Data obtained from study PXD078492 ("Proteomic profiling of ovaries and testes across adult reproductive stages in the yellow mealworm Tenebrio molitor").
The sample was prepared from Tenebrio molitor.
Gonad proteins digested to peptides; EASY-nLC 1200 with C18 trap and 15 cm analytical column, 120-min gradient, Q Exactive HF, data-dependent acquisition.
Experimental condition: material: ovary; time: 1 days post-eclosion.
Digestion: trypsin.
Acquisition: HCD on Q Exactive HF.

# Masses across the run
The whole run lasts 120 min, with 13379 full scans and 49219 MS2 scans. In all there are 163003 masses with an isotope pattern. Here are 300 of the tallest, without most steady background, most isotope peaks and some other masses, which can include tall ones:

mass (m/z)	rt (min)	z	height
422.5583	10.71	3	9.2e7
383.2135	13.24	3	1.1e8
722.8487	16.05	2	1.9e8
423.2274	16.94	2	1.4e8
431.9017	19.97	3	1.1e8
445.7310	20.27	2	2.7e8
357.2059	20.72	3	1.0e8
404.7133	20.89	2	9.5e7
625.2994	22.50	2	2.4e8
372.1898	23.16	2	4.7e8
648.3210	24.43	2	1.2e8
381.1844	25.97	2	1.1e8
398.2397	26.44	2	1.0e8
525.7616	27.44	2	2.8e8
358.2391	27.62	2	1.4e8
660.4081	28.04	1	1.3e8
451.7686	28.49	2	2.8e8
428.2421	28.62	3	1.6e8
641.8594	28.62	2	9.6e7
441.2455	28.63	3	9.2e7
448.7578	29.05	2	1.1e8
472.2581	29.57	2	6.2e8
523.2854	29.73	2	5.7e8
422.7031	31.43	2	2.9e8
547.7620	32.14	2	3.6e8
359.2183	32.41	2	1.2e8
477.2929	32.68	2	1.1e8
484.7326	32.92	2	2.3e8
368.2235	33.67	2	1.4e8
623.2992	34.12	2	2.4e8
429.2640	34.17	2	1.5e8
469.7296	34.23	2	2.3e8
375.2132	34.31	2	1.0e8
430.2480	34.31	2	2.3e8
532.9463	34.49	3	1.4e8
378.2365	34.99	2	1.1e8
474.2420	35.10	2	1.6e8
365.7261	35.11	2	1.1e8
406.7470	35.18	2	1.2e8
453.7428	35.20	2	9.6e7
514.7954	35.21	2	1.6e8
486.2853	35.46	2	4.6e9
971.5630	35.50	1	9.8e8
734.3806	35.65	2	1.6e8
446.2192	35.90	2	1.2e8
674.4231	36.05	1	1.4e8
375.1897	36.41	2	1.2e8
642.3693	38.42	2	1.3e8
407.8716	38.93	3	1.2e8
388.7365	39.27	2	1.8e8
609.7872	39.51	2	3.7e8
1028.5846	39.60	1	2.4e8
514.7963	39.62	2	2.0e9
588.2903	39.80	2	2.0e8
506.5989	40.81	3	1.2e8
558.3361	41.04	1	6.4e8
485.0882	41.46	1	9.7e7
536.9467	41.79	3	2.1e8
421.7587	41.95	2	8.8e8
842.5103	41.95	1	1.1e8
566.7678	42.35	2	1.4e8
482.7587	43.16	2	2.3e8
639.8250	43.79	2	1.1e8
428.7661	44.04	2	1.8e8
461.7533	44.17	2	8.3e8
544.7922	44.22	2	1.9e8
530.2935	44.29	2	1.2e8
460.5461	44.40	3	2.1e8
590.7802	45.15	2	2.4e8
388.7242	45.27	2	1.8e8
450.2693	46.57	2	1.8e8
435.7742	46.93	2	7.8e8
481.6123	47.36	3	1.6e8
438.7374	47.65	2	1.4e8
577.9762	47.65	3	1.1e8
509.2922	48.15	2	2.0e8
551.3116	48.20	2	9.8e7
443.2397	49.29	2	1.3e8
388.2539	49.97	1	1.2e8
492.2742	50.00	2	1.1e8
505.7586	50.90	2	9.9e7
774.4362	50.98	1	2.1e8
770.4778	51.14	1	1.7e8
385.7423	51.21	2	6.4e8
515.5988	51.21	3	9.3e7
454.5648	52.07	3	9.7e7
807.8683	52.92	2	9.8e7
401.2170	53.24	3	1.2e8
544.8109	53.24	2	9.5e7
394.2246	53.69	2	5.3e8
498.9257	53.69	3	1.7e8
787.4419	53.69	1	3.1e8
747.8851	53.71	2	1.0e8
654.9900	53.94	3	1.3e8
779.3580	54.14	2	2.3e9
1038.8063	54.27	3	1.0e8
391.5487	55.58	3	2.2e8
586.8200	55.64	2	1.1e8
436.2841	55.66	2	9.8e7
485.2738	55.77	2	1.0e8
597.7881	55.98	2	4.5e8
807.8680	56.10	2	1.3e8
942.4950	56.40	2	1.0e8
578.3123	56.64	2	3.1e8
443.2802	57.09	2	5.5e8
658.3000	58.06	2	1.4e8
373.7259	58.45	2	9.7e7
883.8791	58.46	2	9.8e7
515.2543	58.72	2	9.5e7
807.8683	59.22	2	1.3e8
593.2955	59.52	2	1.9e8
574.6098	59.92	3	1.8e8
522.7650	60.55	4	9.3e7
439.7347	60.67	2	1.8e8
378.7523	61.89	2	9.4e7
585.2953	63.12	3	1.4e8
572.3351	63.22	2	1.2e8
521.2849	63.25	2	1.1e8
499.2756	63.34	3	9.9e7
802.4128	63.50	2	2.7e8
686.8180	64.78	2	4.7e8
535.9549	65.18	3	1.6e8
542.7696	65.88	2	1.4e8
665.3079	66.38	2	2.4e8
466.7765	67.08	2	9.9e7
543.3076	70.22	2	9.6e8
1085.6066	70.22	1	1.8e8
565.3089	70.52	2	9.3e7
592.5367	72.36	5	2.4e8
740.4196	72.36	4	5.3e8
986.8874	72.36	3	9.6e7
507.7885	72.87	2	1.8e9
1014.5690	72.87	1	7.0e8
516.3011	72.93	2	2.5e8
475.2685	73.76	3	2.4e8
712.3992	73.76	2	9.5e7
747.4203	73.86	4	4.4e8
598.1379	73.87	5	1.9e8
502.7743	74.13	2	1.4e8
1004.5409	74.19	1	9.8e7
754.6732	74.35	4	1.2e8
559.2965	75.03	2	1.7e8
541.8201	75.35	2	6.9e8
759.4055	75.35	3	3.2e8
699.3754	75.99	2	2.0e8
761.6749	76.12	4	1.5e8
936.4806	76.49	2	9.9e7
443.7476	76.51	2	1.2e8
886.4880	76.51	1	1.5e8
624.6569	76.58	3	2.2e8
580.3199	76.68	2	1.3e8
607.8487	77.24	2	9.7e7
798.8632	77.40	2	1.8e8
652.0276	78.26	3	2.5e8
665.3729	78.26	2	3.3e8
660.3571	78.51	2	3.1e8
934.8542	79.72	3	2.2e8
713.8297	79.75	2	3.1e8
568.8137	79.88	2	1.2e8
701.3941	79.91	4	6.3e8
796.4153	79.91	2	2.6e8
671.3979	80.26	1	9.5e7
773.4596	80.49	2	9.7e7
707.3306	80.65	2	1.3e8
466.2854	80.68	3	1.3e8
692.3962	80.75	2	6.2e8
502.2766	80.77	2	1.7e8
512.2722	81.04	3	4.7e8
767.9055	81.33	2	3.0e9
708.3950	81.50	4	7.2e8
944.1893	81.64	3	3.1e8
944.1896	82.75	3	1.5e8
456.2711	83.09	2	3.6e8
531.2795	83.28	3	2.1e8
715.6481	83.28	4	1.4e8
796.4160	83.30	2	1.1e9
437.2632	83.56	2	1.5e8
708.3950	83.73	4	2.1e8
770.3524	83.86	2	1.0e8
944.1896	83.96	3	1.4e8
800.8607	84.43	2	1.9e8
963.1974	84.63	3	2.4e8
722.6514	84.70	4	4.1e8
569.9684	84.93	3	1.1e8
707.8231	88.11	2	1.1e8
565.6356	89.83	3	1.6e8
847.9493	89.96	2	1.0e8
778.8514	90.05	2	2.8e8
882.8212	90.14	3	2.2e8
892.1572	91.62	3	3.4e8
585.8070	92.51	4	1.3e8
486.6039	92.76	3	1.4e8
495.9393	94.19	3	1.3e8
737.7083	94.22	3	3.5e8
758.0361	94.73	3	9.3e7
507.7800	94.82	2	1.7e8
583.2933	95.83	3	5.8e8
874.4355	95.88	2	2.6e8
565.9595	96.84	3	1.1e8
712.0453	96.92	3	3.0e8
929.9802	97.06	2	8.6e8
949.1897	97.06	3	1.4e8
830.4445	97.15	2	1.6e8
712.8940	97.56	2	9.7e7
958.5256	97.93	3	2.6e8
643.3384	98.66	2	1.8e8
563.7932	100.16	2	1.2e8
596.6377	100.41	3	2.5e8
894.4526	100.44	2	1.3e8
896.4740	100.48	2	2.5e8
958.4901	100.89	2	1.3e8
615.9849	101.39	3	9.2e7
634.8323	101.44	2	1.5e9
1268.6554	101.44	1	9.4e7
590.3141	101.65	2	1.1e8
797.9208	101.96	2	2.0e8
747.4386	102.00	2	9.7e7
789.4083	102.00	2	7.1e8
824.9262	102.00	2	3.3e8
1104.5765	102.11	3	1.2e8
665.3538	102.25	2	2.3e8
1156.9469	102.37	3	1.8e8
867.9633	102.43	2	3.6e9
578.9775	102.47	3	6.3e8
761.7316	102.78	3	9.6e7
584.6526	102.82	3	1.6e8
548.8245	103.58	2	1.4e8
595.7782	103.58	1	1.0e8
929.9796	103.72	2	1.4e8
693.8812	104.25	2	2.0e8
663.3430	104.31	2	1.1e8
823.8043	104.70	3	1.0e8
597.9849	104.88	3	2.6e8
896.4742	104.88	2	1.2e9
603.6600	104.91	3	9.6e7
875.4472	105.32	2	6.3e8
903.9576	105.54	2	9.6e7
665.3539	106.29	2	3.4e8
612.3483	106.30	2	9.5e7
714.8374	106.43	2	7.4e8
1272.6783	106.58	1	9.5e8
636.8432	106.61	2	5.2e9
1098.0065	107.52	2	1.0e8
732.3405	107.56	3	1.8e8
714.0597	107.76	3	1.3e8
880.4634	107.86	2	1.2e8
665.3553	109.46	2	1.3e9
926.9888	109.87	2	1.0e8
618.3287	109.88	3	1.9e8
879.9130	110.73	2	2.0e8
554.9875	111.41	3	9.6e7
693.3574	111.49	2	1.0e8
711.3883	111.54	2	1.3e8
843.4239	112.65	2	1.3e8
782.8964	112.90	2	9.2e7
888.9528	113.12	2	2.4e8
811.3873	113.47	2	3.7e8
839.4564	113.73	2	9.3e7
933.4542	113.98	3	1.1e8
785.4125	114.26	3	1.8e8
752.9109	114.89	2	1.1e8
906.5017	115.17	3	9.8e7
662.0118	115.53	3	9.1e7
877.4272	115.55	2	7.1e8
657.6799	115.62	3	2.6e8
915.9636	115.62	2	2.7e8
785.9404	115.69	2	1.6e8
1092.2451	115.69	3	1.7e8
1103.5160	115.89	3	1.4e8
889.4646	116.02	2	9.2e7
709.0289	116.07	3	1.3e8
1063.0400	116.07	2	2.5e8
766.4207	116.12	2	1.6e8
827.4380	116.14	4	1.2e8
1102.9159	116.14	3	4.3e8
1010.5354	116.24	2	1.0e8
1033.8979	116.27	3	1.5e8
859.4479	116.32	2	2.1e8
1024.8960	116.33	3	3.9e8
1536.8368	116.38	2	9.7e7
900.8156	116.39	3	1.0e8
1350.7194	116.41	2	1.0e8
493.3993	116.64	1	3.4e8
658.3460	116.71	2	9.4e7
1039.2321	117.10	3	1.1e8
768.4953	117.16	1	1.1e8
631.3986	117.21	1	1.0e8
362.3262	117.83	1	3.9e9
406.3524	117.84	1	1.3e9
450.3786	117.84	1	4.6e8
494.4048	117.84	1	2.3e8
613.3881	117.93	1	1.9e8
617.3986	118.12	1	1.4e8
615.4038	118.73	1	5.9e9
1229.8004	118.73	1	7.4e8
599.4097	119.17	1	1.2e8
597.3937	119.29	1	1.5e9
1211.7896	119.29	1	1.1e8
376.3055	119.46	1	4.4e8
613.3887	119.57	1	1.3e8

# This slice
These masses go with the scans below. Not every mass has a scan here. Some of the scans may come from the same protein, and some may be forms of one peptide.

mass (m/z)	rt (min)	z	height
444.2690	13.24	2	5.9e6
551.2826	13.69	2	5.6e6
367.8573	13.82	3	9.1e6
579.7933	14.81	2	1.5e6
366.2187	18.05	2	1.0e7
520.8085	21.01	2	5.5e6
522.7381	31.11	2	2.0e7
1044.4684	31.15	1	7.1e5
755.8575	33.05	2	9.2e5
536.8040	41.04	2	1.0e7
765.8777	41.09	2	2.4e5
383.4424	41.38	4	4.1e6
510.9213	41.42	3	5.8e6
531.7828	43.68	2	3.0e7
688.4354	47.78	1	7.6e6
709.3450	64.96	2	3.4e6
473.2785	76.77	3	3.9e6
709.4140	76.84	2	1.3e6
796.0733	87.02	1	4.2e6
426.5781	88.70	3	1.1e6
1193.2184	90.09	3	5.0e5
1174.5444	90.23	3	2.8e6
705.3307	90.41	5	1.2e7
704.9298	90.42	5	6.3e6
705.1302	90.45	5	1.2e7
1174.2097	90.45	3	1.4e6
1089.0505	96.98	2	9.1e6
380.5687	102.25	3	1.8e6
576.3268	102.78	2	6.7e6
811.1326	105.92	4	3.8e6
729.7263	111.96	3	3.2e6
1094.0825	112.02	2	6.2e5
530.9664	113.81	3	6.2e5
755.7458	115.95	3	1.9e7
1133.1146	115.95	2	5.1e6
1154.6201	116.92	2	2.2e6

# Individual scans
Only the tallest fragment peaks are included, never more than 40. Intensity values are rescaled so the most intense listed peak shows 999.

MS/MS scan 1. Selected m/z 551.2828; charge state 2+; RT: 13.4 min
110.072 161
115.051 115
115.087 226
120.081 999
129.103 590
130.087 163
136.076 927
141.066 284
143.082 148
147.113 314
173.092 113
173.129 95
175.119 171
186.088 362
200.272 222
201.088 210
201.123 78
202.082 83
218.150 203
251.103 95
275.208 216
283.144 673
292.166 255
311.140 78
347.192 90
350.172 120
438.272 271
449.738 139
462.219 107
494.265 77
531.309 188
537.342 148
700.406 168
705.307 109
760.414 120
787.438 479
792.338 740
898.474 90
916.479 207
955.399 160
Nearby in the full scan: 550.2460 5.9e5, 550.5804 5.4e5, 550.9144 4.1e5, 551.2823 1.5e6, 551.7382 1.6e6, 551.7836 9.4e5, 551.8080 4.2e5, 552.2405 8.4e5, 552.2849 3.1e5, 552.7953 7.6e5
Assignments: 147.113 [y1], 275.208 [y2], 438.272 [y3], 537.342 [y4], 700.406 [y5], 787.438 [y6], 916.479 [y7], 494.265 [y8^2+], 115.051 [b2], 186.088 [b3], 129.103 [y1-18], 130.087 [y1-17], 898.474 [y7-18], 449.738 [y7-18^2+], 350.172 [int SYV], 136.076 [imm Y]
What it could be:
- GGAESYVYKK (high, 99%)
Likely also present: FYSNEDEAK (2+), giving 218.150 [y2], 311.140 [b2], 347.192 [y3], 462.219 [y4], 705.307 [y6], 792.338 [y7], 955.399 [y8]

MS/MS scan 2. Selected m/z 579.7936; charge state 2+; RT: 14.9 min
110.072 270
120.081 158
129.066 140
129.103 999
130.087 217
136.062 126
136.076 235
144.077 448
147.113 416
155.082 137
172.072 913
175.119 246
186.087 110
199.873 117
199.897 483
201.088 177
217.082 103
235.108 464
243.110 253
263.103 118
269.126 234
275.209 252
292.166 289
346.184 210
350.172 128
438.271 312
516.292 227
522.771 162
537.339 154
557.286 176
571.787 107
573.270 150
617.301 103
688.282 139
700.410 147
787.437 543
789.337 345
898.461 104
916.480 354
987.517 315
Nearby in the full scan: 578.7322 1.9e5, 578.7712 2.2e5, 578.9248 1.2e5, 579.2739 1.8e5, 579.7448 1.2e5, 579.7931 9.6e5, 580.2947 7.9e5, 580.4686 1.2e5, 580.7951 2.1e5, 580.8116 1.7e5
Compared with scan 1, the neutral mass is about 57.02 Da heavier. Shared peaks include that scan's y1, y2, y3, y4, y5, y6 and y7. Shifted by that mass, divided by the ion's charge: that scan's b2 to 172.072, b3 to 243.110, y8^2+ to 522.771 (y9^2+ here).
Assignments: 147.113 [y1], 275.209 [y2], 438.271 [y3], 537.339 [y4], 700.410 [y5], 787.437 [y6], 916.480 [y7], 987.517 [y8], 522.771 [y9^2+], 172.072 [b2], 243.110 [b3], 129.103 [y1-18], 130.087 [y1-17], 898.461 [y7-18], 144.077 [a2], 129.066 [int GA], 201.088 [int AE], 217.082 [int ES], 292.166 [int YK], 350.172 [int SYV], 136.076 [imm Y]
What it could be:
- (cam)-GGAESYVYKK (fairly high, 85%)

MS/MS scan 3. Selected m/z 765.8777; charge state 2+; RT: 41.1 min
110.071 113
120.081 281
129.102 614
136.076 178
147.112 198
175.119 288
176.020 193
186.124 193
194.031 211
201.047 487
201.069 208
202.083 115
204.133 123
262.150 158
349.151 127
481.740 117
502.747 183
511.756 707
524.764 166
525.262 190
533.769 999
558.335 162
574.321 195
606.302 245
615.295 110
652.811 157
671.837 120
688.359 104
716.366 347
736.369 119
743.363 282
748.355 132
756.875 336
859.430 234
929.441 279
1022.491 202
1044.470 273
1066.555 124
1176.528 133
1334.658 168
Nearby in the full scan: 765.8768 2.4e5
Assignments: 175.119 [y1], 606.302 [y5], 743.363 [y6], 929.441 [y7], 1044.470 [y8], 615.295 [y10^2+], 671.837 [y11^2+], 756.875 [parent-18^2+], 110.071 [imm H]
What it could be:
- TSLGKDWHSAC(cam)LR (high, 99%)

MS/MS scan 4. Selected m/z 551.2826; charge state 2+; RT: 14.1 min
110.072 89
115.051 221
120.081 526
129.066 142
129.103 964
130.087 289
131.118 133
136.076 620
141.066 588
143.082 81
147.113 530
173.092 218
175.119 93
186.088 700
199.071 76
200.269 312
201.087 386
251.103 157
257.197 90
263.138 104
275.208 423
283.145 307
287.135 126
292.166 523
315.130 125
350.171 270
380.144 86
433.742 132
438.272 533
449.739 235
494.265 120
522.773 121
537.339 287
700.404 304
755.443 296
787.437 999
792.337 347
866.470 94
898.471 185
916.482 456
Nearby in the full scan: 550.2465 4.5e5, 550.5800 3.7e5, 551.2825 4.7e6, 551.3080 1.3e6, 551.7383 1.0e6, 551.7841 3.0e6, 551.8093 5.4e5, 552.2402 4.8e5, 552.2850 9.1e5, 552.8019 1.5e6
Same precursor as scan 1. The peaks in common include that scan's y1, y2, y3, y4, y5, y6, y7 and y8^2+.
Assignments: 147.113 [y1], 275.208 [y2], 438.272 [y3], 537.339 [y4], 700.404 [y5], 787.437 [y6], 916.482 [y7], 494.265 [y8^2+], 522.773 [y9^2+], 115.051 [b2], 186.088 [b3], 315.130 [b4], 129.103 [y1-18], 130.087 [y1-17], 257.197 [y2-18], 898.471 [y7-18], 449.739 [y7-18^2+], 287.135 [a4], 129.066 [int GA], 173.092 [int AE-28], 201.087 [int AE], 251.103 [int SY], 263.138 [int YV], 292.166 [int YK], 350.171 [int SYV], 380.144 [int ESY], 136.076 [imm Y]
What it could be:
- GGAESYVYKK (high, 99%)

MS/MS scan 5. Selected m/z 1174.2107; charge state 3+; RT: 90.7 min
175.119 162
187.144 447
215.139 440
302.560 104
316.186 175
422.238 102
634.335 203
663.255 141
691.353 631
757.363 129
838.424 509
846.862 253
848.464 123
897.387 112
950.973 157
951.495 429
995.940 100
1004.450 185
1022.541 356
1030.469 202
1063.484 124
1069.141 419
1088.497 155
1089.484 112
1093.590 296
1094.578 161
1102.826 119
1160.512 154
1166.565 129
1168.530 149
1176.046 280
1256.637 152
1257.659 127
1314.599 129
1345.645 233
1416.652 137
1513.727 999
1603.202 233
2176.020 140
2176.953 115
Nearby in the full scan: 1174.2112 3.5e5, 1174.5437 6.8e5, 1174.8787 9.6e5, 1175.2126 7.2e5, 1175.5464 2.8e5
Assignments: 175.119 [y1], 634.335 [y6], 691.353 [y7], 838.424 [y8], 951.495 [y9], 1022.541 [y10], 1093.590 [y11], 1256.637 [y12], 1416.652 [y13], 1513.727 [y14], 757.363 [y14^2+], 1088.497 [y19^2+], 1603.202 [y29^2+], 1102.826 [y30^3+], 215.139 [b2], 316.186 [b3], 1160.512 [b11], 1345.645 [b13], 1004.450 [b18^2+], 995.940 [b18-17^2+], 187.144 [a2], 1168.530 [parent-17^3+], 663.255 [int PYC(cam)NQ]
What it could be:
- TLTPGSHAEHEGKPYC(cam)NQPC(cam)YAALFGPTGFGR (fairly high, 90%)

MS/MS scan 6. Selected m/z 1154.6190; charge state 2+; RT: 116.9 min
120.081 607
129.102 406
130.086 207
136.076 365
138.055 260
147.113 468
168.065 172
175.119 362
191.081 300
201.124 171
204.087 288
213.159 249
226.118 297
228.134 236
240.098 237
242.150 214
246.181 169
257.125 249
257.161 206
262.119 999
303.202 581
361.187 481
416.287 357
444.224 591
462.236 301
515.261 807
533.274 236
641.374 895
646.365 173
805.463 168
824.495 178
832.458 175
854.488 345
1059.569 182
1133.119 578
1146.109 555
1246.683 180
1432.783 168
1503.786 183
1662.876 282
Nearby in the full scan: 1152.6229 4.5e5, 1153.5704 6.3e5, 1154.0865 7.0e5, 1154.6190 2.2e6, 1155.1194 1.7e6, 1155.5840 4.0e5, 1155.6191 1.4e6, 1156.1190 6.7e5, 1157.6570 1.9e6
Assignments: 147.113 [y1], 246.181 [y2], 303.202 [y3], 416.287 [y4], 805.463 [y7], 1432.783 [y12], 1662.876 [y14], 1059.569 [y19^2+], 191.081 [b1], 262.119 [b2], 361.187 [b3], 462.236 [b4], 533.274 [b5], 646.365 [b6], 1246.683 [b11], 1503.786 [b13], 129.102 [y1-18], 130.086 [y1-17], 444.224 [b4-18], 515.261 [b5-18], 1146.109 [parent-17^2+], 201.124 [int VT], 242.150 [int QL], 120.081 [imm F]
What it could be:
- (carb)-FAVTALTETLRQEFNQLGVK (fairly high, 90%)

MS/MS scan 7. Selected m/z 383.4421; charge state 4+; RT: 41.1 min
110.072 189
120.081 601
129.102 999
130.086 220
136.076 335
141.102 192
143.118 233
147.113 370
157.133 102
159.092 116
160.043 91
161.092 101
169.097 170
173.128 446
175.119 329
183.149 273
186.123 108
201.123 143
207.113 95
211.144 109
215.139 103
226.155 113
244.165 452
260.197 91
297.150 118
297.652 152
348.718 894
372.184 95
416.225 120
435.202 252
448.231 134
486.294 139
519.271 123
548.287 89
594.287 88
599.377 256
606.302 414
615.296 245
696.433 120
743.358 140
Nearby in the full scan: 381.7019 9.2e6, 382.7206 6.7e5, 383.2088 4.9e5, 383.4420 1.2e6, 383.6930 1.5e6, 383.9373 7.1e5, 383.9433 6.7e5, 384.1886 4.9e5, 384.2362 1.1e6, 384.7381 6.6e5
Same neutral mass as scan 3, at another charge and at about the same time. Shared peaks include scan 3's y1, y5, y6 and y10^2+.
Assignments: 175.119 [y1], 448.231 [y3], 519.271 [y4], 606.302 [y5], 743.358 [y6], 372.184 [y6^2+], 615.296 [y10^2+], 161.092 [a2], 110.072 [imm H], 159.092 [imm W]
What it could be:
- TSLGKDWHSAC(cam)LR (high, 99%)

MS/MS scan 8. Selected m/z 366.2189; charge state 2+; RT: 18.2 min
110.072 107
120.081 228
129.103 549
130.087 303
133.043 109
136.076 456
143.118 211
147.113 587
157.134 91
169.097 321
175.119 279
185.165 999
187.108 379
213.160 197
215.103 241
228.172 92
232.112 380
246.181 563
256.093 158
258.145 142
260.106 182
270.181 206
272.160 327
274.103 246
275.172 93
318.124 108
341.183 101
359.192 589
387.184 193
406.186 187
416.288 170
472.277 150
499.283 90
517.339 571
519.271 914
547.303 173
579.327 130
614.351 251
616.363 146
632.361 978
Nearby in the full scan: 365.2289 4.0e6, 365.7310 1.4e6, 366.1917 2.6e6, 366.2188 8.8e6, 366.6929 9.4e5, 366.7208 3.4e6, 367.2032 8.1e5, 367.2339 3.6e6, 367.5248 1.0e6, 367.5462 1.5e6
Assignments: 147.113 [y1], 246.181 [y2], 416.288 [y4], 517.339 [y5], 632.361 [y6], 215.103 [b2], 129.103 [y1-18], 130.087 [y1-17], 228.172 [y2-18], 614.351 [y6-18], 187.108 [a2], 256.093 [int DTG-18], 270.181 [int GIV], 272.160 [int TGI], 274.103 [int DTG]
What it could be:
- VDTGIVK (fairly high, 90%)

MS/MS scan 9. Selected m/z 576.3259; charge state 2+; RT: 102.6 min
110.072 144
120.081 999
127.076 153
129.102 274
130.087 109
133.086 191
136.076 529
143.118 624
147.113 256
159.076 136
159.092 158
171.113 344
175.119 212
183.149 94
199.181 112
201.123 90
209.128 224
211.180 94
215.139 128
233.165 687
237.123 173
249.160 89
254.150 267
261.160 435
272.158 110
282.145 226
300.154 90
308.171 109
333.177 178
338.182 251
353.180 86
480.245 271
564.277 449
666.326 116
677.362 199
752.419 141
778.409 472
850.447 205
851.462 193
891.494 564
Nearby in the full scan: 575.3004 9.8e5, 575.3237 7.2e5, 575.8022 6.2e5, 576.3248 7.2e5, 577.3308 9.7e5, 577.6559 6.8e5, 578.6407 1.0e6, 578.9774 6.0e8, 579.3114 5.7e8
Assignments: 175.119 [y1], 338.182 [y2], 564.277 [y4], 677.362 [y5], 778.409 [y6], 891.494 [y7], 261.160 [b2], 233.165 [a2], 215.139 [int LT], 120.081 [imm F], 136.076 [imm Y]
What it could be:
- FLLTLPEYR (high, 99%)

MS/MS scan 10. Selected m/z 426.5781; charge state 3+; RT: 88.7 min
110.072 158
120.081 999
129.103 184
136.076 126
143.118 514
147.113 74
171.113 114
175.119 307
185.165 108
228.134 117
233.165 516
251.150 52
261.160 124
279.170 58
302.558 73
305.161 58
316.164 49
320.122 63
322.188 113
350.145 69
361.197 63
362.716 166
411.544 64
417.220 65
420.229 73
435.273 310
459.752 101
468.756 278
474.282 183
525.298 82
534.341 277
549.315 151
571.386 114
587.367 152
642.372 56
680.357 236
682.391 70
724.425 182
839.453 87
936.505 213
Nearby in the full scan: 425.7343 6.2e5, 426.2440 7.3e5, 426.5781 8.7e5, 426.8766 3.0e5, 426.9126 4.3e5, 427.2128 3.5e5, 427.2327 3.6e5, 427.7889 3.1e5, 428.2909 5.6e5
Assignments: 175.119 [y1], 361.197 [y2], 474.282 [y3], 587.367 [y4], 724.425 [y5], 362.716 [y5^2+], 839.453 [y6], 420.229 [y6^2+], 936.505 [y7], 468.756 [y7^2+], 525.298 [y8^2+], 228.134 [b3], 459.752 [y7-18^2+], 350.145 [int PDH], 110.072 [imm H]
What it could be:
- AGVLPDHILWR as its M+1 isotope (high, 99%)

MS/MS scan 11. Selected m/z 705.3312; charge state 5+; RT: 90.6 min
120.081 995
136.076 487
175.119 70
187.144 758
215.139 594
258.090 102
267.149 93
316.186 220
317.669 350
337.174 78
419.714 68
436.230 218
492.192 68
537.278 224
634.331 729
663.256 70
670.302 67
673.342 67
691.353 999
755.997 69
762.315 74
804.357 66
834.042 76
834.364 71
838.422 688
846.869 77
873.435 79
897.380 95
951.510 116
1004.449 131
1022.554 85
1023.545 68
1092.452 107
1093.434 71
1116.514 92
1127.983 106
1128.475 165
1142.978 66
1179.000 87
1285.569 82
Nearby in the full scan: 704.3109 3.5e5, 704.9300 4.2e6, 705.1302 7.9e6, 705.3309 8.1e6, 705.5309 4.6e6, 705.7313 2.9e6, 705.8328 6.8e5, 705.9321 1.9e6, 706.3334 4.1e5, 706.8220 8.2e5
Assignments: 175.119 [y1], 436.230 [y4], 537.278 [y5], 634.331 [y6], 317.669 [y6^2+], 691.353 [y7], 838.422 [y8], 419.714 [y8^2+], 951.510 [y9], 215.139 [b2], 316.186 [b3], 1004.449 [b18^2+], 1285.569 [b23^2+], 673.342 [y7-18], 337.174 [y7-18^2+], 187.144 [a2], 258.090 [int PC(cam)], 492.192 [int PC(cam)YA], 663.256 [int PYC(cam)NQ], 120.081 [imm F], 136.076 [imm Y]
What it could be:
- TLTPGSHAEHEGKPYC(cam)NQPC(cam)YAALFGPTGFGR as its M+2 isotope (fairly high, 90%)

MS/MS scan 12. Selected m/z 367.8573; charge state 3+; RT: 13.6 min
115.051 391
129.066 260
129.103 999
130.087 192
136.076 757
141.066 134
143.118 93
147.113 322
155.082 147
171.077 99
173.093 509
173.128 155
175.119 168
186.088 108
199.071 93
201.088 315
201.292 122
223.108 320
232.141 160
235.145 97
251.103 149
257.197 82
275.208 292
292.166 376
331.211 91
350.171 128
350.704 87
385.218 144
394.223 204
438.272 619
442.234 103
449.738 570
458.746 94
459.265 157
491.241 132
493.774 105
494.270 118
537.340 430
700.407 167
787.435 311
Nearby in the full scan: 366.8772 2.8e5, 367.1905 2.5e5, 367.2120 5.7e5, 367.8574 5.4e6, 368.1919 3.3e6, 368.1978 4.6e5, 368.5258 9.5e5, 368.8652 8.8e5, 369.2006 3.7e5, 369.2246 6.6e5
Same neutral mass as scan 4, in a different charge state. Recurring here: scan 4's b2, b3, y1, y2, y3, y4, y5 and y6.
Assignments: 147.113 [y1], 275.208 [y2], 438.272 [y3], 537.340 [y4], 700.407 [y5], 350.704 [y5^2+], 787.435 [y6], 394.223 [y6^2+], 458.746 [y7^2+], 115.051 [b2], 186.088 [b3], 129.103 [y1-18], 130.087 [y1-17], 257.197 [y2-18], 385.218 [y6-18^2+], 449.738 [y7-18^2+], 129.066 [int GA], 173.093 [int AE-28], 201.088 [int AE], 223.108 [int SY-28], 251.103 [int SY], 292.166 [int YK], 350.171 [int SYV], 136.076 [imm Y]
What it could be:
- GGAESYVYKK (high, 99%)

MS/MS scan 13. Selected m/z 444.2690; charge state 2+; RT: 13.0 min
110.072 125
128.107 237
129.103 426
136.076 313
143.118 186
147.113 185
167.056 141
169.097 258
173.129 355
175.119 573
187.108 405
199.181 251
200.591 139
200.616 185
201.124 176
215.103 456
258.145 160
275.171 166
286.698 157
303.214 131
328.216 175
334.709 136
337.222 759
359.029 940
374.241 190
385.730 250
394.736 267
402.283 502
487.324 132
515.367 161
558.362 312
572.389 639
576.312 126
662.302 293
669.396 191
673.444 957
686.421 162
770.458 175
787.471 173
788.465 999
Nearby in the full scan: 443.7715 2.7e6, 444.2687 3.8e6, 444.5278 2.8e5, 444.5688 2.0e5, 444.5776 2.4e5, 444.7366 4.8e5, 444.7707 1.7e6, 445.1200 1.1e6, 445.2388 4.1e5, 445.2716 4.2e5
Against scan 8, the neutral mass is about 156.10 Da heavier. Shared peaks include that scan's b2. Shifted by that mass: scan 8's y1 to 303.214 (y2 here), y2 to 402.283 (y3 here), y4 to 572.389 (y5 here), y5 to 673.444 (y6 here), y6 to 788.465 (y7 here).
Assignments: 175.119 [y1], 303.214 [y2], 402.283 [y3], 515.367 [y4], 572.389 [y5], 286.698 [y5^2+], 673.444 [y6], 337.222 [y6^2+], 788.465 [y7], 394.736 [y7^2+], 215.103 [b2], 328.216 [y6-18^2+], 770.458 [y7-18], 385.730 [y7-18^2+], 187.108 [a2]
What it could be:
- VDTGIVKR (high, 99%)

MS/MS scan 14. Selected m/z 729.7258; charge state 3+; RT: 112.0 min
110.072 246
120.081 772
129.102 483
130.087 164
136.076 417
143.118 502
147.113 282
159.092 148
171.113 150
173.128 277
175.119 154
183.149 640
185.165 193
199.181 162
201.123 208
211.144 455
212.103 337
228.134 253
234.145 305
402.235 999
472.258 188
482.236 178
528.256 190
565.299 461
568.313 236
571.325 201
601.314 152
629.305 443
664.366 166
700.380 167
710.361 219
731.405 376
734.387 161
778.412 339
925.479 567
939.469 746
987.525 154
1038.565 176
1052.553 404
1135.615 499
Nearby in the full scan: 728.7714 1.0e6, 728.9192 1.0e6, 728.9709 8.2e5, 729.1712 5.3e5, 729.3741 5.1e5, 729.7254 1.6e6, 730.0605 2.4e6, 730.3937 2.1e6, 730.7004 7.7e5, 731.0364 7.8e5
Assignments: 147.113 [y1], 234.145 [y2], 402.235 [y4], 565.299 [y5], 664.366 [y6], 778.412 [y7], 925.479 [y8], 1038.565 [y9], 1135.615 [y10], 568.313 [y10^2+], 201.123 [b2], 482.236 [b5], 629.305 [b6], 939.469 [b9], 1052.553 [b10], 129.102 [y1-18], 130.087 [y1-17], 710.361 [b7-18], 173.128 [a2], 601.314 [a6], 183.149 [int IP-28], 211.144 [int IP], 212.103 [int PN], 228.134 [int NI], 472.258 [int PLFN], 571.325 [int PLFNV], 734.387 [int PLFNVY], 110.072 [imm H], 120.081 [imm F], 136.076 [imm Y]
What it could be:
- SISGHFVPNIPLFNVYPASK (high, 99%)

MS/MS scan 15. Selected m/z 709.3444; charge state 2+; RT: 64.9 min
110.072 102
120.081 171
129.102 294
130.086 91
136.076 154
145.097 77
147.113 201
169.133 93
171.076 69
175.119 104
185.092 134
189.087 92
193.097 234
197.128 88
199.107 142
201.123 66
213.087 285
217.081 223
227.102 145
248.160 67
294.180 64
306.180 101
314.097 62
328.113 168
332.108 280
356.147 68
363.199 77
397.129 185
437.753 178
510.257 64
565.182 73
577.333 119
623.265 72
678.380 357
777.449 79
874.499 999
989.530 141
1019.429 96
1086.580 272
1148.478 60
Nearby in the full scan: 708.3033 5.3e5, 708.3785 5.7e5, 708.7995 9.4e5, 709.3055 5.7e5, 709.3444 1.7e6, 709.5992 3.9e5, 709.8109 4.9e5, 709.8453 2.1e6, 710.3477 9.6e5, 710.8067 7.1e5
Assignments: 175.119 [y1], 363.199 [y3], 577.333 [y5], 678.380 [y6], 777.449 [y7], 874.499 [y8], 437.753 [y8^2+], 989.530 [y9], 1086.580 [y10], 217.081 [b2], 332.108 [b3], 314.097 [b3-18], 189.087 [a2], 169.133 [int PV-28], 185.092 [int DP-28], 197.128 [int PV], 201.123 [int VT], 213.087 [int DP], 328.113 [int DDP], 510.257 [int PDPVT]
What it could be:
- TDDPDPVTTLTSR (high, 99%)

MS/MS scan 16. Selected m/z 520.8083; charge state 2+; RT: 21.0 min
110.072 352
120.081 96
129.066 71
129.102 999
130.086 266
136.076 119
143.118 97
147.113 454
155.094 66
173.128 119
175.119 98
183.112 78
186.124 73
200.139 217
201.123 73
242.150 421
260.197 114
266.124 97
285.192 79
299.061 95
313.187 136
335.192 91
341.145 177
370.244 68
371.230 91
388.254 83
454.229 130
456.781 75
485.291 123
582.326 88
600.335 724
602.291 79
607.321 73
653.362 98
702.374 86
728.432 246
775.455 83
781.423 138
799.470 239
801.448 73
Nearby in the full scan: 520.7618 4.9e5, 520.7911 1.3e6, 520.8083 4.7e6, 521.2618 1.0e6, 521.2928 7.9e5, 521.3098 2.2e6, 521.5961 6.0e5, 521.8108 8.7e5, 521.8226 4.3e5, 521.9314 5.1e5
Assignments: 147.113 [y1], 260.197 [y2], 388.254 [y3], 201.123 [b2], 653.362 [b6], 781.423 [b7], 129.102 [y1-18], 130.086 [y1-17], 370.244 [y3-18], 371.230 [y3-17], 183.112 [b2-18], 173.128 [a2]
What it could be:
- SLQPNIQIK (medium, 70%)

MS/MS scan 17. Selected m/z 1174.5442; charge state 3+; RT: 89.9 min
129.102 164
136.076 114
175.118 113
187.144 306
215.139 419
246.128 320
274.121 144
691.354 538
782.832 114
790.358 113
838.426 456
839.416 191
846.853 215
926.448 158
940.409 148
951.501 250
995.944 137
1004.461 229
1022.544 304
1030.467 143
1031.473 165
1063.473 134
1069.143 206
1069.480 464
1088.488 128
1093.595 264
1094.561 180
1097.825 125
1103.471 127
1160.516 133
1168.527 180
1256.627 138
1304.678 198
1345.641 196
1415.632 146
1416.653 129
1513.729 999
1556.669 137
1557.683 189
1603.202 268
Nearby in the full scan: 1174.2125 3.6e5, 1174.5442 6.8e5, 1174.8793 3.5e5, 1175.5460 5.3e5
Assignments: 175.118 [y1], 691.354 [y7], 838.426 [y8], 951.501 [y9], 1022.544 [y10], 1093.595 [y11], 1256.627 [y12], 1416.653 [y13], 1513.729 [y14], 1088.488 [y19^2+], 1603.202 [y29^2+], 1069.143 [y29^3+], 215.139 [b2], 1031.473 [b10], 1160.516 [b11], 1345.641 [b13], 940.409 [b17^2+], 1004.461 [b18^2+], 1415.632 [b25^2+], 995.944 [b18-17^2+], 187.144 [a2], 1168.527 [parent-17^3+], 136.076 [imm Y], 1069.480 [y29^3+ 13C]
What it could be:
- TLTPGSHAEHEGKPYC(cam)NQPC(cam)YAALFGPTGFGR as its M+1 isotope (fairly high, 90%)

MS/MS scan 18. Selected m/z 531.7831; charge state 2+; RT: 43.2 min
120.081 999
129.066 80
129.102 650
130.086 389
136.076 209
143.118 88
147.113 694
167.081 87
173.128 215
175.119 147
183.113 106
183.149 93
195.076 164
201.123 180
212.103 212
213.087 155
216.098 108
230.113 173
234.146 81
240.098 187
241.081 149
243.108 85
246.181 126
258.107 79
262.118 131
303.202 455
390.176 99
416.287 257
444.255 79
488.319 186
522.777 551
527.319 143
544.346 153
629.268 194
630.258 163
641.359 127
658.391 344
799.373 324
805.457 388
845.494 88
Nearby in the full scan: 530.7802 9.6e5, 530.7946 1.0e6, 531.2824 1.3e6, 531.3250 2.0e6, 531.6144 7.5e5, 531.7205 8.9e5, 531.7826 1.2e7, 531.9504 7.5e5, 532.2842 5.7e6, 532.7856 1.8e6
Against scan 6, this peptide measures about 1245.67 Da lighter. The peaks in common include scan 6's y1, y2, y3, y4 and y7. Moved by the same mass: scan 6's b13 to 258.107 (b2 here).
Assignments: 147.113 [y1], 246.181 [y2], 303.202 [y3], 416.287 [y4], 544.346 [y5], 658.391 [y6], 805.457 [y7], 258.107 [b2], 129.102 [y1-18], 130.086 [y1-17], 527.319 [y5-17], 641.359 [y6-17], 240.098 [b2-18], 241.081 [b2-17], 629.268 [b5-18], 630.258 [b5-17], 799.373 [b7-18], 230.113 [a2], 522.777 [parent-18^2+], 243.108 [int NQ], 262.118 [int FN], 390.176 [int FNQ], 120.081 [imm F]
What it could be:
- QEFNQLGVK (high, 99%)

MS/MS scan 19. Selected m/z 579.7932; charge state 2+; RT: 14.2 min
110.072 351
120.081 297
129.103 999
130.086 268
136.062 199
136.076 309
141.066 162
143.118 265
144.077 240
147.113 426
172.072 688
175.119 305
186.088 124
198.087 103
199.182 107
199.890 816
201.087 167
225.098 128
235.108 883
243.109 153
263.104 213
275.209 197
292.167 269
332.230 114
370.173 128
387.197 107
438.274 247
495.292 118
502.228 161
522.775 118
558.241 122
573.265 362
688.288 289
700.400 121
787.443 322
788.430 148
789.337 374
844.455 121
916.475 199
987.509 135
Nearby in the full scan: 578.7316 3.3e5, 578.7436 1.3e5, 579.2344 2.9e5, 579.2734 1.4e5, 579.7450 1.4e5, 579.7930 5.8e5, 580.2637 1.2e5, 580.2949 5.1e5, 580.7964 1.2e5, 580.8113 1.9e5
The same precursor as scan 2. The peaks in common include scan 2's y1, y2, y3, y5, y6, y7, y8 and y9^2+.
Assignments: 147.113 [y1], 275.209 [y2], 438.274 [y3], 700.400 [y5], 787.443 [y6], 916.475 [y7], 987.509 [y8], 522.775 [y9^2+], 172.072 [b2], 243.109 [b3], 129.103 [y1-18], 130.086 [y1-17], 225.098 [b3-18], 144.077 [a2], 136.076 [imm Y]
What it could be:
- (cam)-GGAESYVYKK (medium, 75%)

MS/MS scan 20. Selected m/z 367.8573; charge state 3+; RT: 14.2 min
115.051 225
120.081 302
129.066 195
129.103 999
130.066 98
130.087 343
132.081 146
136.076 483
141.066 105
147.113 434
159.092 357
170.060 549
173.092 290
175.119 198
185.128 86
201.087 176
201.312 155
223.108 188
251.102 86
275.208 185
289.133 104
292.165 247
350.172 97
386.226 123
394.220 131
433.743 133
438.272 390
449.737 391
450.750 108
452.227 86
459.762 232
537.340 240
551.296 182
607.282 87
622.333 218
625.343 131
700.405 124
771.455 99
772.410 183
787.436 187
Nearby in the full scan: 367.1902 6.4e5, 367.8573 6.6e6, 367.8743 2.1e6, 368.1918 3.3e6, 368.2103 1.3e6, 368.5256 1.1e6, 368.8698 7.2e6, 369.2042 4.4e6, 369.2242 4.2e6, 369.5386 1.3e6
The same precursor as scan 12. Shared peaks include scan 12's b2, y1, y2, y3, y4, y5, y6 and y6^2+.
Assignments: 147.113 [y1], 275.208 [y2], 438.272 [y3], 537.340 [y4], 700.405 [y5], 787.436 [y6], 394.220 [y6^2+], 115.051 [b2], 129.103 [y1-18], 130.087 [y1-17], 449.737 [y7-18^2+], 350.172 [int SYV], 136.076 [imm Y]
What it could be:
- GGAESYVYKK (high, 99%)

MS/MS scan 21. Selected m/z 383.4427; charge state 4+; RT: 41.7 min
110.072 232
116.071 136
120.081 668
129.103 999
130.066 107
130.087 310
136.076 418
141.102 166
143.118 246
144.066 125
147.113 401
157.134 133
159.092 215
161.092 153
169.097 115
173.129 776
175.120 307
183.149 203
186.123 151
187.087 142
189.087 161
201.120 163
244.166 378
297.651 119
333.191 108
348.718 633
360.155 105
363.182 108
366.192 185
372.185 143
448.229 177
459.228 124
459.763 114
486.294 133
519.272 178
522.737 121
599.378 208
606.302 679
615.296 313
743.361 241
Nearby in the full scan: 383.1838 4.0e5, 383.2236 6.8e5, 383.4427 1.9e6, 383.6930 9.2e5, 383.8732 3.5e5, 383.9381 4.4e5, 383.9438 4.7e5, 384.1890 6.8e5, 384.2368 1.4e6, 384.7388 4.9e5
Same neutral mass as scan 3, in a different charge state. Shared peaks include scan 3's y1, y5, y6 and y10^2+.
Assignments: 175.120 [y1], 448.229 [y3], 519.272 [y4], 606.302 [y5], 743.361 [y6], 372.185 [y6^2+], 522.737 [y8^2+], 615.296 [y10^2+], 189.087 [b2], 363.182 [y6-18^2+], 161.092 [a2], 110.072 [imm H], 159.092 [imm W]
What it could be:
- TSLGKDWHSAC(cam)LR (high, 99%)

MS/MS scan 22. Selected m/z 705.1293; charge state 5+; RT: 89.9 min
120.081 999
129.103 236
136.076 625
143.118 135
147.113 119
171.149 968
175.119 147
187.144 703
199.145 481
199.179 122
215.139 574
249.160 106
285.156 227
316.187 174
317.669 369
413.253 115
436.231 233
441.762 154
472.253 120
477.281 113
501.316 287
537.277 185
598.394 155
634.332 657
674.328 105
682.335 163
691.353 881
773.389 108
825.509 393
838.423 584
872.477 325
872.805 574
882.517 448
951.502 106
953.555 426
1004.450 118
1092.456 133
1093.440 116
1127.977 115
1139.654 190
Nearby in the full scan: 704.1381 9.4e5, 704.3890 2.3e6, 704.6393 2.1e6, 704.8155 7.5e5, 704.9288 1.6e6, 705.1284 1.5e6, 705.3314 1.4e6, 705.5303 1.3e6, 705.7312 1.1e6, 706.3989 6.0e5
Assignments: 175.119 [y1], 436.231 [y4], 537.277 [y5], 634.332 [y6], 317.669 [y6^2+], 691.353 [y7], 838.423 [y8], 951.502 [y9], 215.139 [b2], 316.187 [b3], 1004.450 [b18^2+], 674.328 [y7-17], 187.144 [a2], 120.081 [imm F], 136.076 [imm Y]
What it could be:
- TLTPGSHAEHEGKPYC(cam)NQPC(cam)YAALFGPTGFGR as its M+1 isotope (fairly high, 90%)

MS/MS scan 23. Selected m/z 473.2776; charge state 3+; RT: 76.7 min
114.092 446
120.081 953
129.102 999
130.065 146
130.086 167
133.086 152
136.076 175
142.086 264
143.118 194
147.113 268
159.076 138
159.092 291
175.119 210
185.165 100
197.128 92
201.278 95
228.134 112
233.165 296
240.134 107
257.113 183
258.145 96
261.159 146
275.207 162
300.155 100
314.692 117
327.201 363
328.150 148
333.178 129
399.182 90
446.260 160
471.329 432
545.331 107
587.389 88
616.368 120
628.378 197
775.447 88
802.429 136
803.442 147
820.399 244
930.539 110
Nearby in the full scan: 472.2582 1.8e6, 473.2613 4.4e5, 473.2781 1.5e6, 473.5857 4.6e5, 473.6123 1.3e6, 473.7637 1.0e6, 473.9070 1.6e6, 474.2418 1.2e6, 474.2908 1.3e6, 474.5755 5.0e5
Assignments: 147.113 [y1], 275.207 [y2], 471.329 [y4], 930.539 [y8], 261.159 [b2], 129.102 [y1-18], 130.086 [y1-17], 233.165 [a2], 120.081 [imm F], 159.092 [imm W]
What it could be:
- FLVQSSWVPVKK (fairly high, 90%)

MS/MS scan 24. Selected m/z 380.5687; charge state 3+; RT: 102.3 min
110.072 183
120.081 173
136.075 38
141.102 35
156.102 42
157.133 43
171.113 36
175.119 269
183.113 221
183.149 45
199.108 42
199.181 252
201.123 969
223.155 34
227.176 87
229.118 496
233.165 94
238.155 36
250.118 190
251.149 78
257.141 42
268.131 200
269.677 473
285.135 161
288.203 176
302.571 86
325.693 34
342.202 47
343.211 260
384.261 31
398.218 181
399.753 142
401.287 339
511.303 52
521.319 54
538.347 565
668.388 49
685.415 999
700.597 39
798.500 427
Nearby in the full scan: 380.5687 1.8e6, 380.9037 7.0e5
Assignments: 175.119 [y1], 288.203 [y2], 401.287 [y3], 538.347 [y4], 269.677 [y4^2+], 685.415 [y5], 343.211 [y5^2+], 798.500 [y6], 399.753 [y6^2+], 229.118 [b2], 342.202 [b3], 384.261 [y3-17], 521.319 [y4-17], 668.388 [y5-17], 201.123 [a2], 199.181 [int II-28], 223.155 [int HL-28], 227.176 [int II], 251.149 [int HL], 257.141 [int FH-28], 285.135 [int FH], 398.218 [int IFH], 511.303 [int IIFH], 110.072 [imm H], 120.081 [imm F]
What it could be:
- LDIIFHLIR (high, 99%)

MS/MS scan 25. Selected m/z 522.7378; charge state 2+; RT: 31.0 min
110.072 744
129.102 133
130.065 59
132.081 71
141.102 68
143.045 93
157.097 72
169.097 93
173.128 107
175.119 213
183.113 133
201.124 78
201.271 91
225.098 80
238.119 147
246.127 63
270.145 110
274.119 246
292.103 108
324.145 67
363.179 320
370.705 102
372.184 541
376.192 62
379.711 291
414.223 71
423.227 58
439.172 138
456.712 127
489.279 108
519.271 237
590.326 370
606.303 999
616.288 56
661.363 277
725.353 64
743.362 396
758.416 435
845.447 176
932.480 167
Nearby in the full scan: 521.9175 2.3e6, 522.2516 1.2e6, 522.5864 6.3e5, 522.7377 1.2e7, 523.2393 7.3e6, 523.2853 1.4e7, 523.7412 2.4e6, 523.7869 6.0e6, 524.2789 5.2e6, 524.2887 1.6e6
Compared with scan 7, the neutral mass is about 486.28 Da lighter. The peaks in common include that scan's y1, y4, y5, y6 and y6^2+.
Assignments: 175.119 [y1], 519.271 [y4], 606.303 [y5], 743.362 [y6], 372.184 [y6^2+], 439.172 [b3], 725.353 [y6-18], 363.179 [y6-18^2+], 456.712 [y7-17^2+], 274.119 [a2], 225.098 [int HS], 324.145 [int WH], 110.072 [imm H]
What it could be:
- DWHSAC(cam)LR (high, 99%)
Likely also present: LSSPATLNSR (2+), giving 201.124 [b2], 376.192 [y3], 489.279 [y4], 590.326 [y5], 661.363 [y6], 758.416 [y7], 845.447 [y8], 932.480 [y9]

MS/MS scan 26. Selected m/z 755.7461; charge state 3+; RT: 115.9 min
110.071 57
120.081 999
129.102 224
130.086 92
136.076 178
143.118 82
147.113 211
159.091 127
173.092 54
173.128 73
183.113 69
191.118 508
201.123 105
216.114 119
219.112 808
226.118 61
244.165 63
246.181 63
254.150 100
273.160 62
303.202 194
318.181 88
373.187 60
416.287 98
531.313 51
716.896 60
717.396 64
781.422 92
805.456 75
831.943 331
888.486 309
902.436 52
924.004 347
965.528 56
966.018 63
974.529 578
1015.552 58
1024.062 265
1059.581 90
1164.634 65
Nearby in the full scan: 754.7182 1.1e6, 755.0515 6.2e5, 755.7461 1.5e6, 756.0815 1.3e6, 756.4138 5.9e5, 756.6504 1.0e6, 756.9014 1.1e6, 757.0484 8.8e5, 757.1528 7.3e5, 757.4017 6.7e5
Relative to scan 6, this peptide measures about 43.01 Da lighter. The peaks in common include scan 6's y1, y2, y3, y4, y7 and y19^2+. Shifted by that mass: that scan's b2 to 219.112, b3 to 318.181.
Assignments: 147.113 [y1], 246.181 [y2], 303.202 [y3], 416.287 [y4], 805.456 [y7], 716.896 [y12^2+], 781.422 [y13^2+], 831.943 [y14^2+], 888.486 [y15^2+], 924.004 [y16^2+], 974.529 [y17^2+], 1024.062 [y18^2+], 1059.581 [y19^2+], 219.112 [b2], 318.181 [b3], 129.102 [y1-18], 130.086 [y1-17], 965.528 [y17-18^2+], 966.018 [y17-17^2+], 1015.552 [y18-17^2+], 191.118 [a2], 173.092 [int TA], 173.128 [int VT-28], 183.113 [int VT-18], 201.123 [int VT], 120.081 [imm F], 717.396 [y12^2+ 13C]
What it could be:
- FAVTALTETLRQEFNQLGVK (high, 99%)

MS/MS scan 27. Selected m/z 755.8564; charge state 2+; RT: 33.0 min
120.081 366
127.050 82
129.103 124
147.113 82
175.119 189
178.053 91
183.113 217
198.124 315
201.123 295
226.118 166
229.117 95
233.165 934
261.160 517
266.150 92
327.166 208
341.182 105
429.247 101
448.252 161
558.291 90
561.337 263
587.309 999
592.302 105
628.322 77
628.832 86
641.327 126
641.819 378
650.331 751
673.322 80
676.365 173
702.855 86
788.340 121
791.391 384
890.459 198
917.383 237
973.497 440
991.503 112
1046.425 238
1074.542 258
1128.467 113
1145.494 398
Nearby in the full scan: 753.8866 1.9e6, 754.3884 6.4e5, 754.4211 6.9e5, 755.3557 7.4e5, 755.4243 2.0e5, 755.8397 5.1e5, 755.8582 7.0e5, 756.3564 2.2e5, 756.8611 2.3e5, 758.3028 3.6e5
Assignments: no assignments
What it could be: none found

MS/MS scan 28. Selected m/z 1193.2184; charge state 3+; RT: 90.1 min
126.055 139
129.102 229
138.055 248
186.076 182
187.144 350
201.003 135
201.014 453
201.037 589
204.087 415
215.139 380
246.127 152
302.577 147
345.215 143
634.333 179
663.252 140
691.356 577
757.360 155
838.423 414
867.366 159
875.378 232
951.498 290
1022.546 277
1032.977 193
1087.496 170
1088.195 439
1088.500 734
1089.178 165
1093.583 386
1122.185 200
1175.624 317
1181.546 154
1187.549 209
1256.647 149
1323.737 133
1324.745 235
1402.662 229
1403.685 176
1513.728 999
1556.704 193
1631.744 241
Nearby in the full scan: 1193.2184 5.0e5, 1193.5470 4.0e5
Assignments: 634.333 [y6], 691.356 [y7], 838.423 [y8], 951.498 [y9], 1022.546 [y10], 1093.583 [y11], 1256.647 [y12], 1513.728 [y14], 757.360 [y14^2+], 1088.500 [y19^2+], 1631.744 [y29^2+], 215.139 [b2], 1402.662 [b13], 1032.977 [b18^2+], 187.144 [a2], 1187.549 [parent-17^3+]
What it could be:
- TLTPGSHAEHE(cam)GKPYC(cam)NQPC(cam)YAALFGPTGFGR (very low, 20%)
- TLTPGSH(cam)AEHEGKPYC(cam)NQPC(cam)YAALFGPTGFGR (very low, 5%)
- TLTPGSHAEH(cam)EGKPYC(cam)NQPC(cam)YAALFGPTGFGR (very low, 5%)
- TLTPGSHAEHEGK(cam)PYC(cam)NQPC(cam)YAALFGPTGFGR (very low, 5%)

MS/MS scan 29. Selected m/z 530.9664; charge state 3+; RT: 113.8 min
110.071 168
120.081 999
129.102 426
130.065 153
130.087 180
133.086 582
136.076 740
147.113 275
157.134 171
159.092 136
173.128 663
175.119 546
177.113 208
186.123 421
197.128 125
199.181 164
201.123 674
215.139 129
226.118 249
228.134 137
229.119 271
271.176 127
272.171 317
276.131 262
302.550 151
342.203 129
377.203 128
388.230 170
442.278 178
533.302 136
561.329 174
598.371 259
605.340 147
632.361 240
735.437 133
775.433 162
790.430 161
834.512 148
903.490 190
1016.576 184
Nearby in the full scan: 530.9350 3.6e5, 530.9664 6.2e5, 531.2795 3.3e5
Assignments: 175.119 [y1], 533.302 [y4], 775.433 [y6], 903.490 [y7], 1016.576 [y8], 201.123 [b2], 173.128 [a2], 120.081 [imm F]
What it could be:
- SLFQVLQEITEKR (high, 99%)

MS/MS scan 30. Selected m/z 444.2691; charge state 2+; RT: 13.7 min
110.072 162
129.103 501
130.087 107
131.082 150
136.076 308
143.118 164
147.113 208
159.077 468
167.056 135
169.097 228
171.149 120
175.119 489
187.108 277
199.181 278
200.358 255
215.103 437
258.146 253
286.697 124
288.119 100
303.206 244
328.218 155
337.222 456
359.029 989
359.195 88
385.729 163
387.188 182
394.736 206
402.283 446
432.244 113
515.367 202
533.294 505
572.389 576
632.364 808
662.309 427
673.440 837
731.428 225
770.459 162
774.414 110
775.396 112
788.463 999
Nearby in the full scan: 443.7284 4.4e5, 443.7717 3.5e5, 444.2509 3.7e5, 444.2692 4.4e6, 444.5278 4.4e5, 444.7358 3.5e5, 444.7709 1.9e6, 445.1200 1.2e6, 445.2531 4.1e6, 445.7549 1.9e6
The same precursor as scan 13. Recurring here: that scan's y3, y4, y5, y5^2+, y6, y6^2+, y7 and y7^2+.
Assignments: 175.119 [y1], 402.283 [y3], 515.367 [y4], 572.389 [y5], 286.697 [y5^2+], 673.440 [y6], 337.222 [y6^2+], 788.463 [y7], 394.736 [y7^2+], 215.103 [b2], 328.218 [y6-18^2+], 770.459 [y7-18], 385.729 [y7-18^2+], 187.108 [a2], 387.188 [int DTGI]
What it could be:
- VDTGIVKR (high, 99%)
Likely also present: TGVVTEGVK (2+), giving 147.113 [y1], 159.077 [b2], 258.146 [b3], 303.206 [y3], 432.244 [y4], 533.294 [y5], 632.364 [y6], 731.428 [y7]

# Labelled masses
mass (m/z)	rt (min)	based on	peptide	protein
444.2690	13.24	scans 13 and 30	VDTGIVKR	Uncharacterized protein (A0A8J6LAU3)
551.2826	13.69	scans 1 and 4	GGAESYVYKK	Cilia- and flagella-associated protein 52 (A0A8J6H416)
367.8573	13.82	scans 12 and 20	GGAESYVYKK	Cilia- and flagella-associated protein 52 (A0A8J6H416)
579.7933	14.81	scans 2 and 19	(cam)-GGAESYVYKK	Cilia- and flagella-associated protein 52 (A0A8J6H416)
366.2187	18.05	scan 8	VDTGIVK	Uncharacterized protein (A0A8J6LAU3)
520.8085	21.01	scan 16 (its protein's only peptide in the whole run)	SLQPNIQIK (uncertain)	Uncharacterized protein (A0A8J6HDD4), if the peptide is right (rests on one peptide)
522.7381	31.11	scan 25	DWHSAC(cam)LR	Cilia- and flagella-associated protein 52 (A0A8J6H416)
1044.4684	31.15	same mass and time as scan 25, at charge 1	DWHSAC(cam)LR	Cilia- and flagella-associated protein 52 (A0A8J6H416)
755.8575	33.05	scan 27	no label	-
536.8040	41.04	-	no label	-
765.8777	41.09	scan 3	TSLGKDWHSAC(cam)LR	Cilia- and flagella-associated protein 52 (A0A8J6H416)
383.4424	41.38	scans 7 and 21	TSLGKDWHSAC(cam)LR	Cilia- and flagella-associated protein 52 (A0A8J6H416)
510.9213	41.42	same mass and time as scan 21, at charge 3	TSLGKDWHSAC(cam)LR	Cilia- and flagella-associated protein 52 (A0A8J6H416)
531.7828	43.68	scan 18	QEFNQLGVK	Uncharacterized protein (A0A8J6LAU3)
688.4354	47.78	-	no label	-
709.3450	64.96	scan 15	TDDPDPVTTLTSR	Globin domain-containing protein (A0A8J6HG80)
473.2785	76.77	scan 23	FLVQSSWVPVKK	Globin domain-containing protein (A0A8J6HG80)
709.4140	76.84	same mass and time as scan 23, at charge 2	FLVQSSWVPVKK	Globin domain-containing protein (A0A8J6HG80)
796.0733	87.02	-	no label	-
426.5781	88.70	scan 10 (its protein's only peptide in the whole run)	AGVLPDHILWR as its M+1 isotope	Asparagine synthetase [glutamine-hydrolyzing] (A0A8J6H9T0) (rests on one peptide)
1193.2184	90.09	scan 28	TLTPGSHAEHE(cam)GKPYC(cam)NQPC(cam)YAALFGPTGFGR (only a guess)	Cilia- and flagella-associated protein 52 (A0A8J6H416), if the peptide is right
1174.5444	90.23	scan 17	TLTPGSHAEHEGKPYC(cam)NQPC(cam)YAALFGPTGFGR as its M+1 isotope	Cilia- and flagella-associated protein 52 (A0A8J6H416)
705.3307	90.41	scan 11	TLTPGSHAEHEGKPYC(cam)NQPC(cam)YAALFGPTGFGR as its M+2 isotope	Cilia- and flagella-associated protein 52 (A0A8J6H416)
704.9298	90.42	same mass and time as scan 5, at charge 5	TLTPGSHAEHEGKPYC(cam)NQPC(cam)YAALFGPTGFGR	Cilia- and flagella-associated protein 52 (A0A8J6H416)
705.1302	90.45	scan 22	TLTPGSHAEHEGKPYC(cam)NQPC(cam)YAALFGPTGFGR as its M+1 isotope	Cilia- and flagella-associated protein 52 (A0A8J6H416)
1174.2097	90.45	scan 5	TLTPGSHAEHEGKPYC(cam)NQPC(cam)YAALFGPTGFGR	Cilia- and flagella-associated protein 52 (A0A8J6H416)
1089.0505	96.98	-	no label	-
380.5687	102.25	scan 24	LDIIFHLIR	26S proteasome non-ATPase regulatory subunit 6 (A0A8J6HHF6)
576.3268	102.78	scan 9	FLLTLPEYR	26S proteasome non-ATPase regulatory subunit 6 (A0A8J6HHF6)
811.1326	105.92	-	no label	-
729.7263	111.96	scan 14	SISGHFVPNIPLFNVYPASK	Uncharacterized protein (A0A8J6LAU3)
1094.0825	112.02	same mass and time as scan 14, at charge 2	SISGHFVPNIPLFNVYPASK	Uncharacterized protein (A0A8J6LAU3)
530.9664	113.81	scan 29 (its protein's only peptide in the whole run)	SLFQVLQEITEKR	Asparagine synthetase [glutamine-hydrolyzing] (A0A8J6H9T0) (rests on one peptide)
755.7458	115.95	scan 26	FAVTALTETLRQEFNQLGVK	Uncharacterized protein (A0A8J6LAU3)
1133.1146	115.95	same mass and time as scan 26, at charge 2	FAVTALTETLRQEFNQLGVK	Uncharacterized protein (A0A8J6LAU3)
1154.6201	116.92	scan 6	(carb)-FAVTALTETLRQEFNQLGVK	Uncharacterized protein (A0A8J6LAU3)

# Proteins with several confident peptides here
- Scans 1, 2, 3, 4, 5, 7, 11, 12, 17, 20, 21, 22 and 25: 4 peptides of Cilia- and flagella-associated protein 52 (GEV33_015055, A0A8J6H416). These scans cover residues 799-811 and 818-859 of its 859 residues. Scans 19 and 28 may belong here too.
- Scans 6, 8, 13, 14, 18, 26 and 30: 5 peptides of Uncharacterized protein (GEV33_007697, A0A8J6LAU3). These scans cover residues 784-823 and 834-841 of its 1416 residues.
- Scans 9 and 24: 2 peptides of 26S proteasome non-ATPase regulatory subunit 6 (GEV33_008078, A0A8J6HHF6). These scans cover residues 24-32 and 138-146 of its 3270 residues.
- Scans 10 and 29: 2 peptides of Asparagine synthetase [glutamine-hydrolyzing] (GEV33_012073, A0A8J6H9T0). These scans cover residues 505-515 and 530-542 of its 738 residues.
- Scans 15 and 23: 2 peptides of Globin domain-containing protein (GEV33_008708, A0A8J6HG80). These scans cover residues 15-27 and 30-41 of its 316 residues.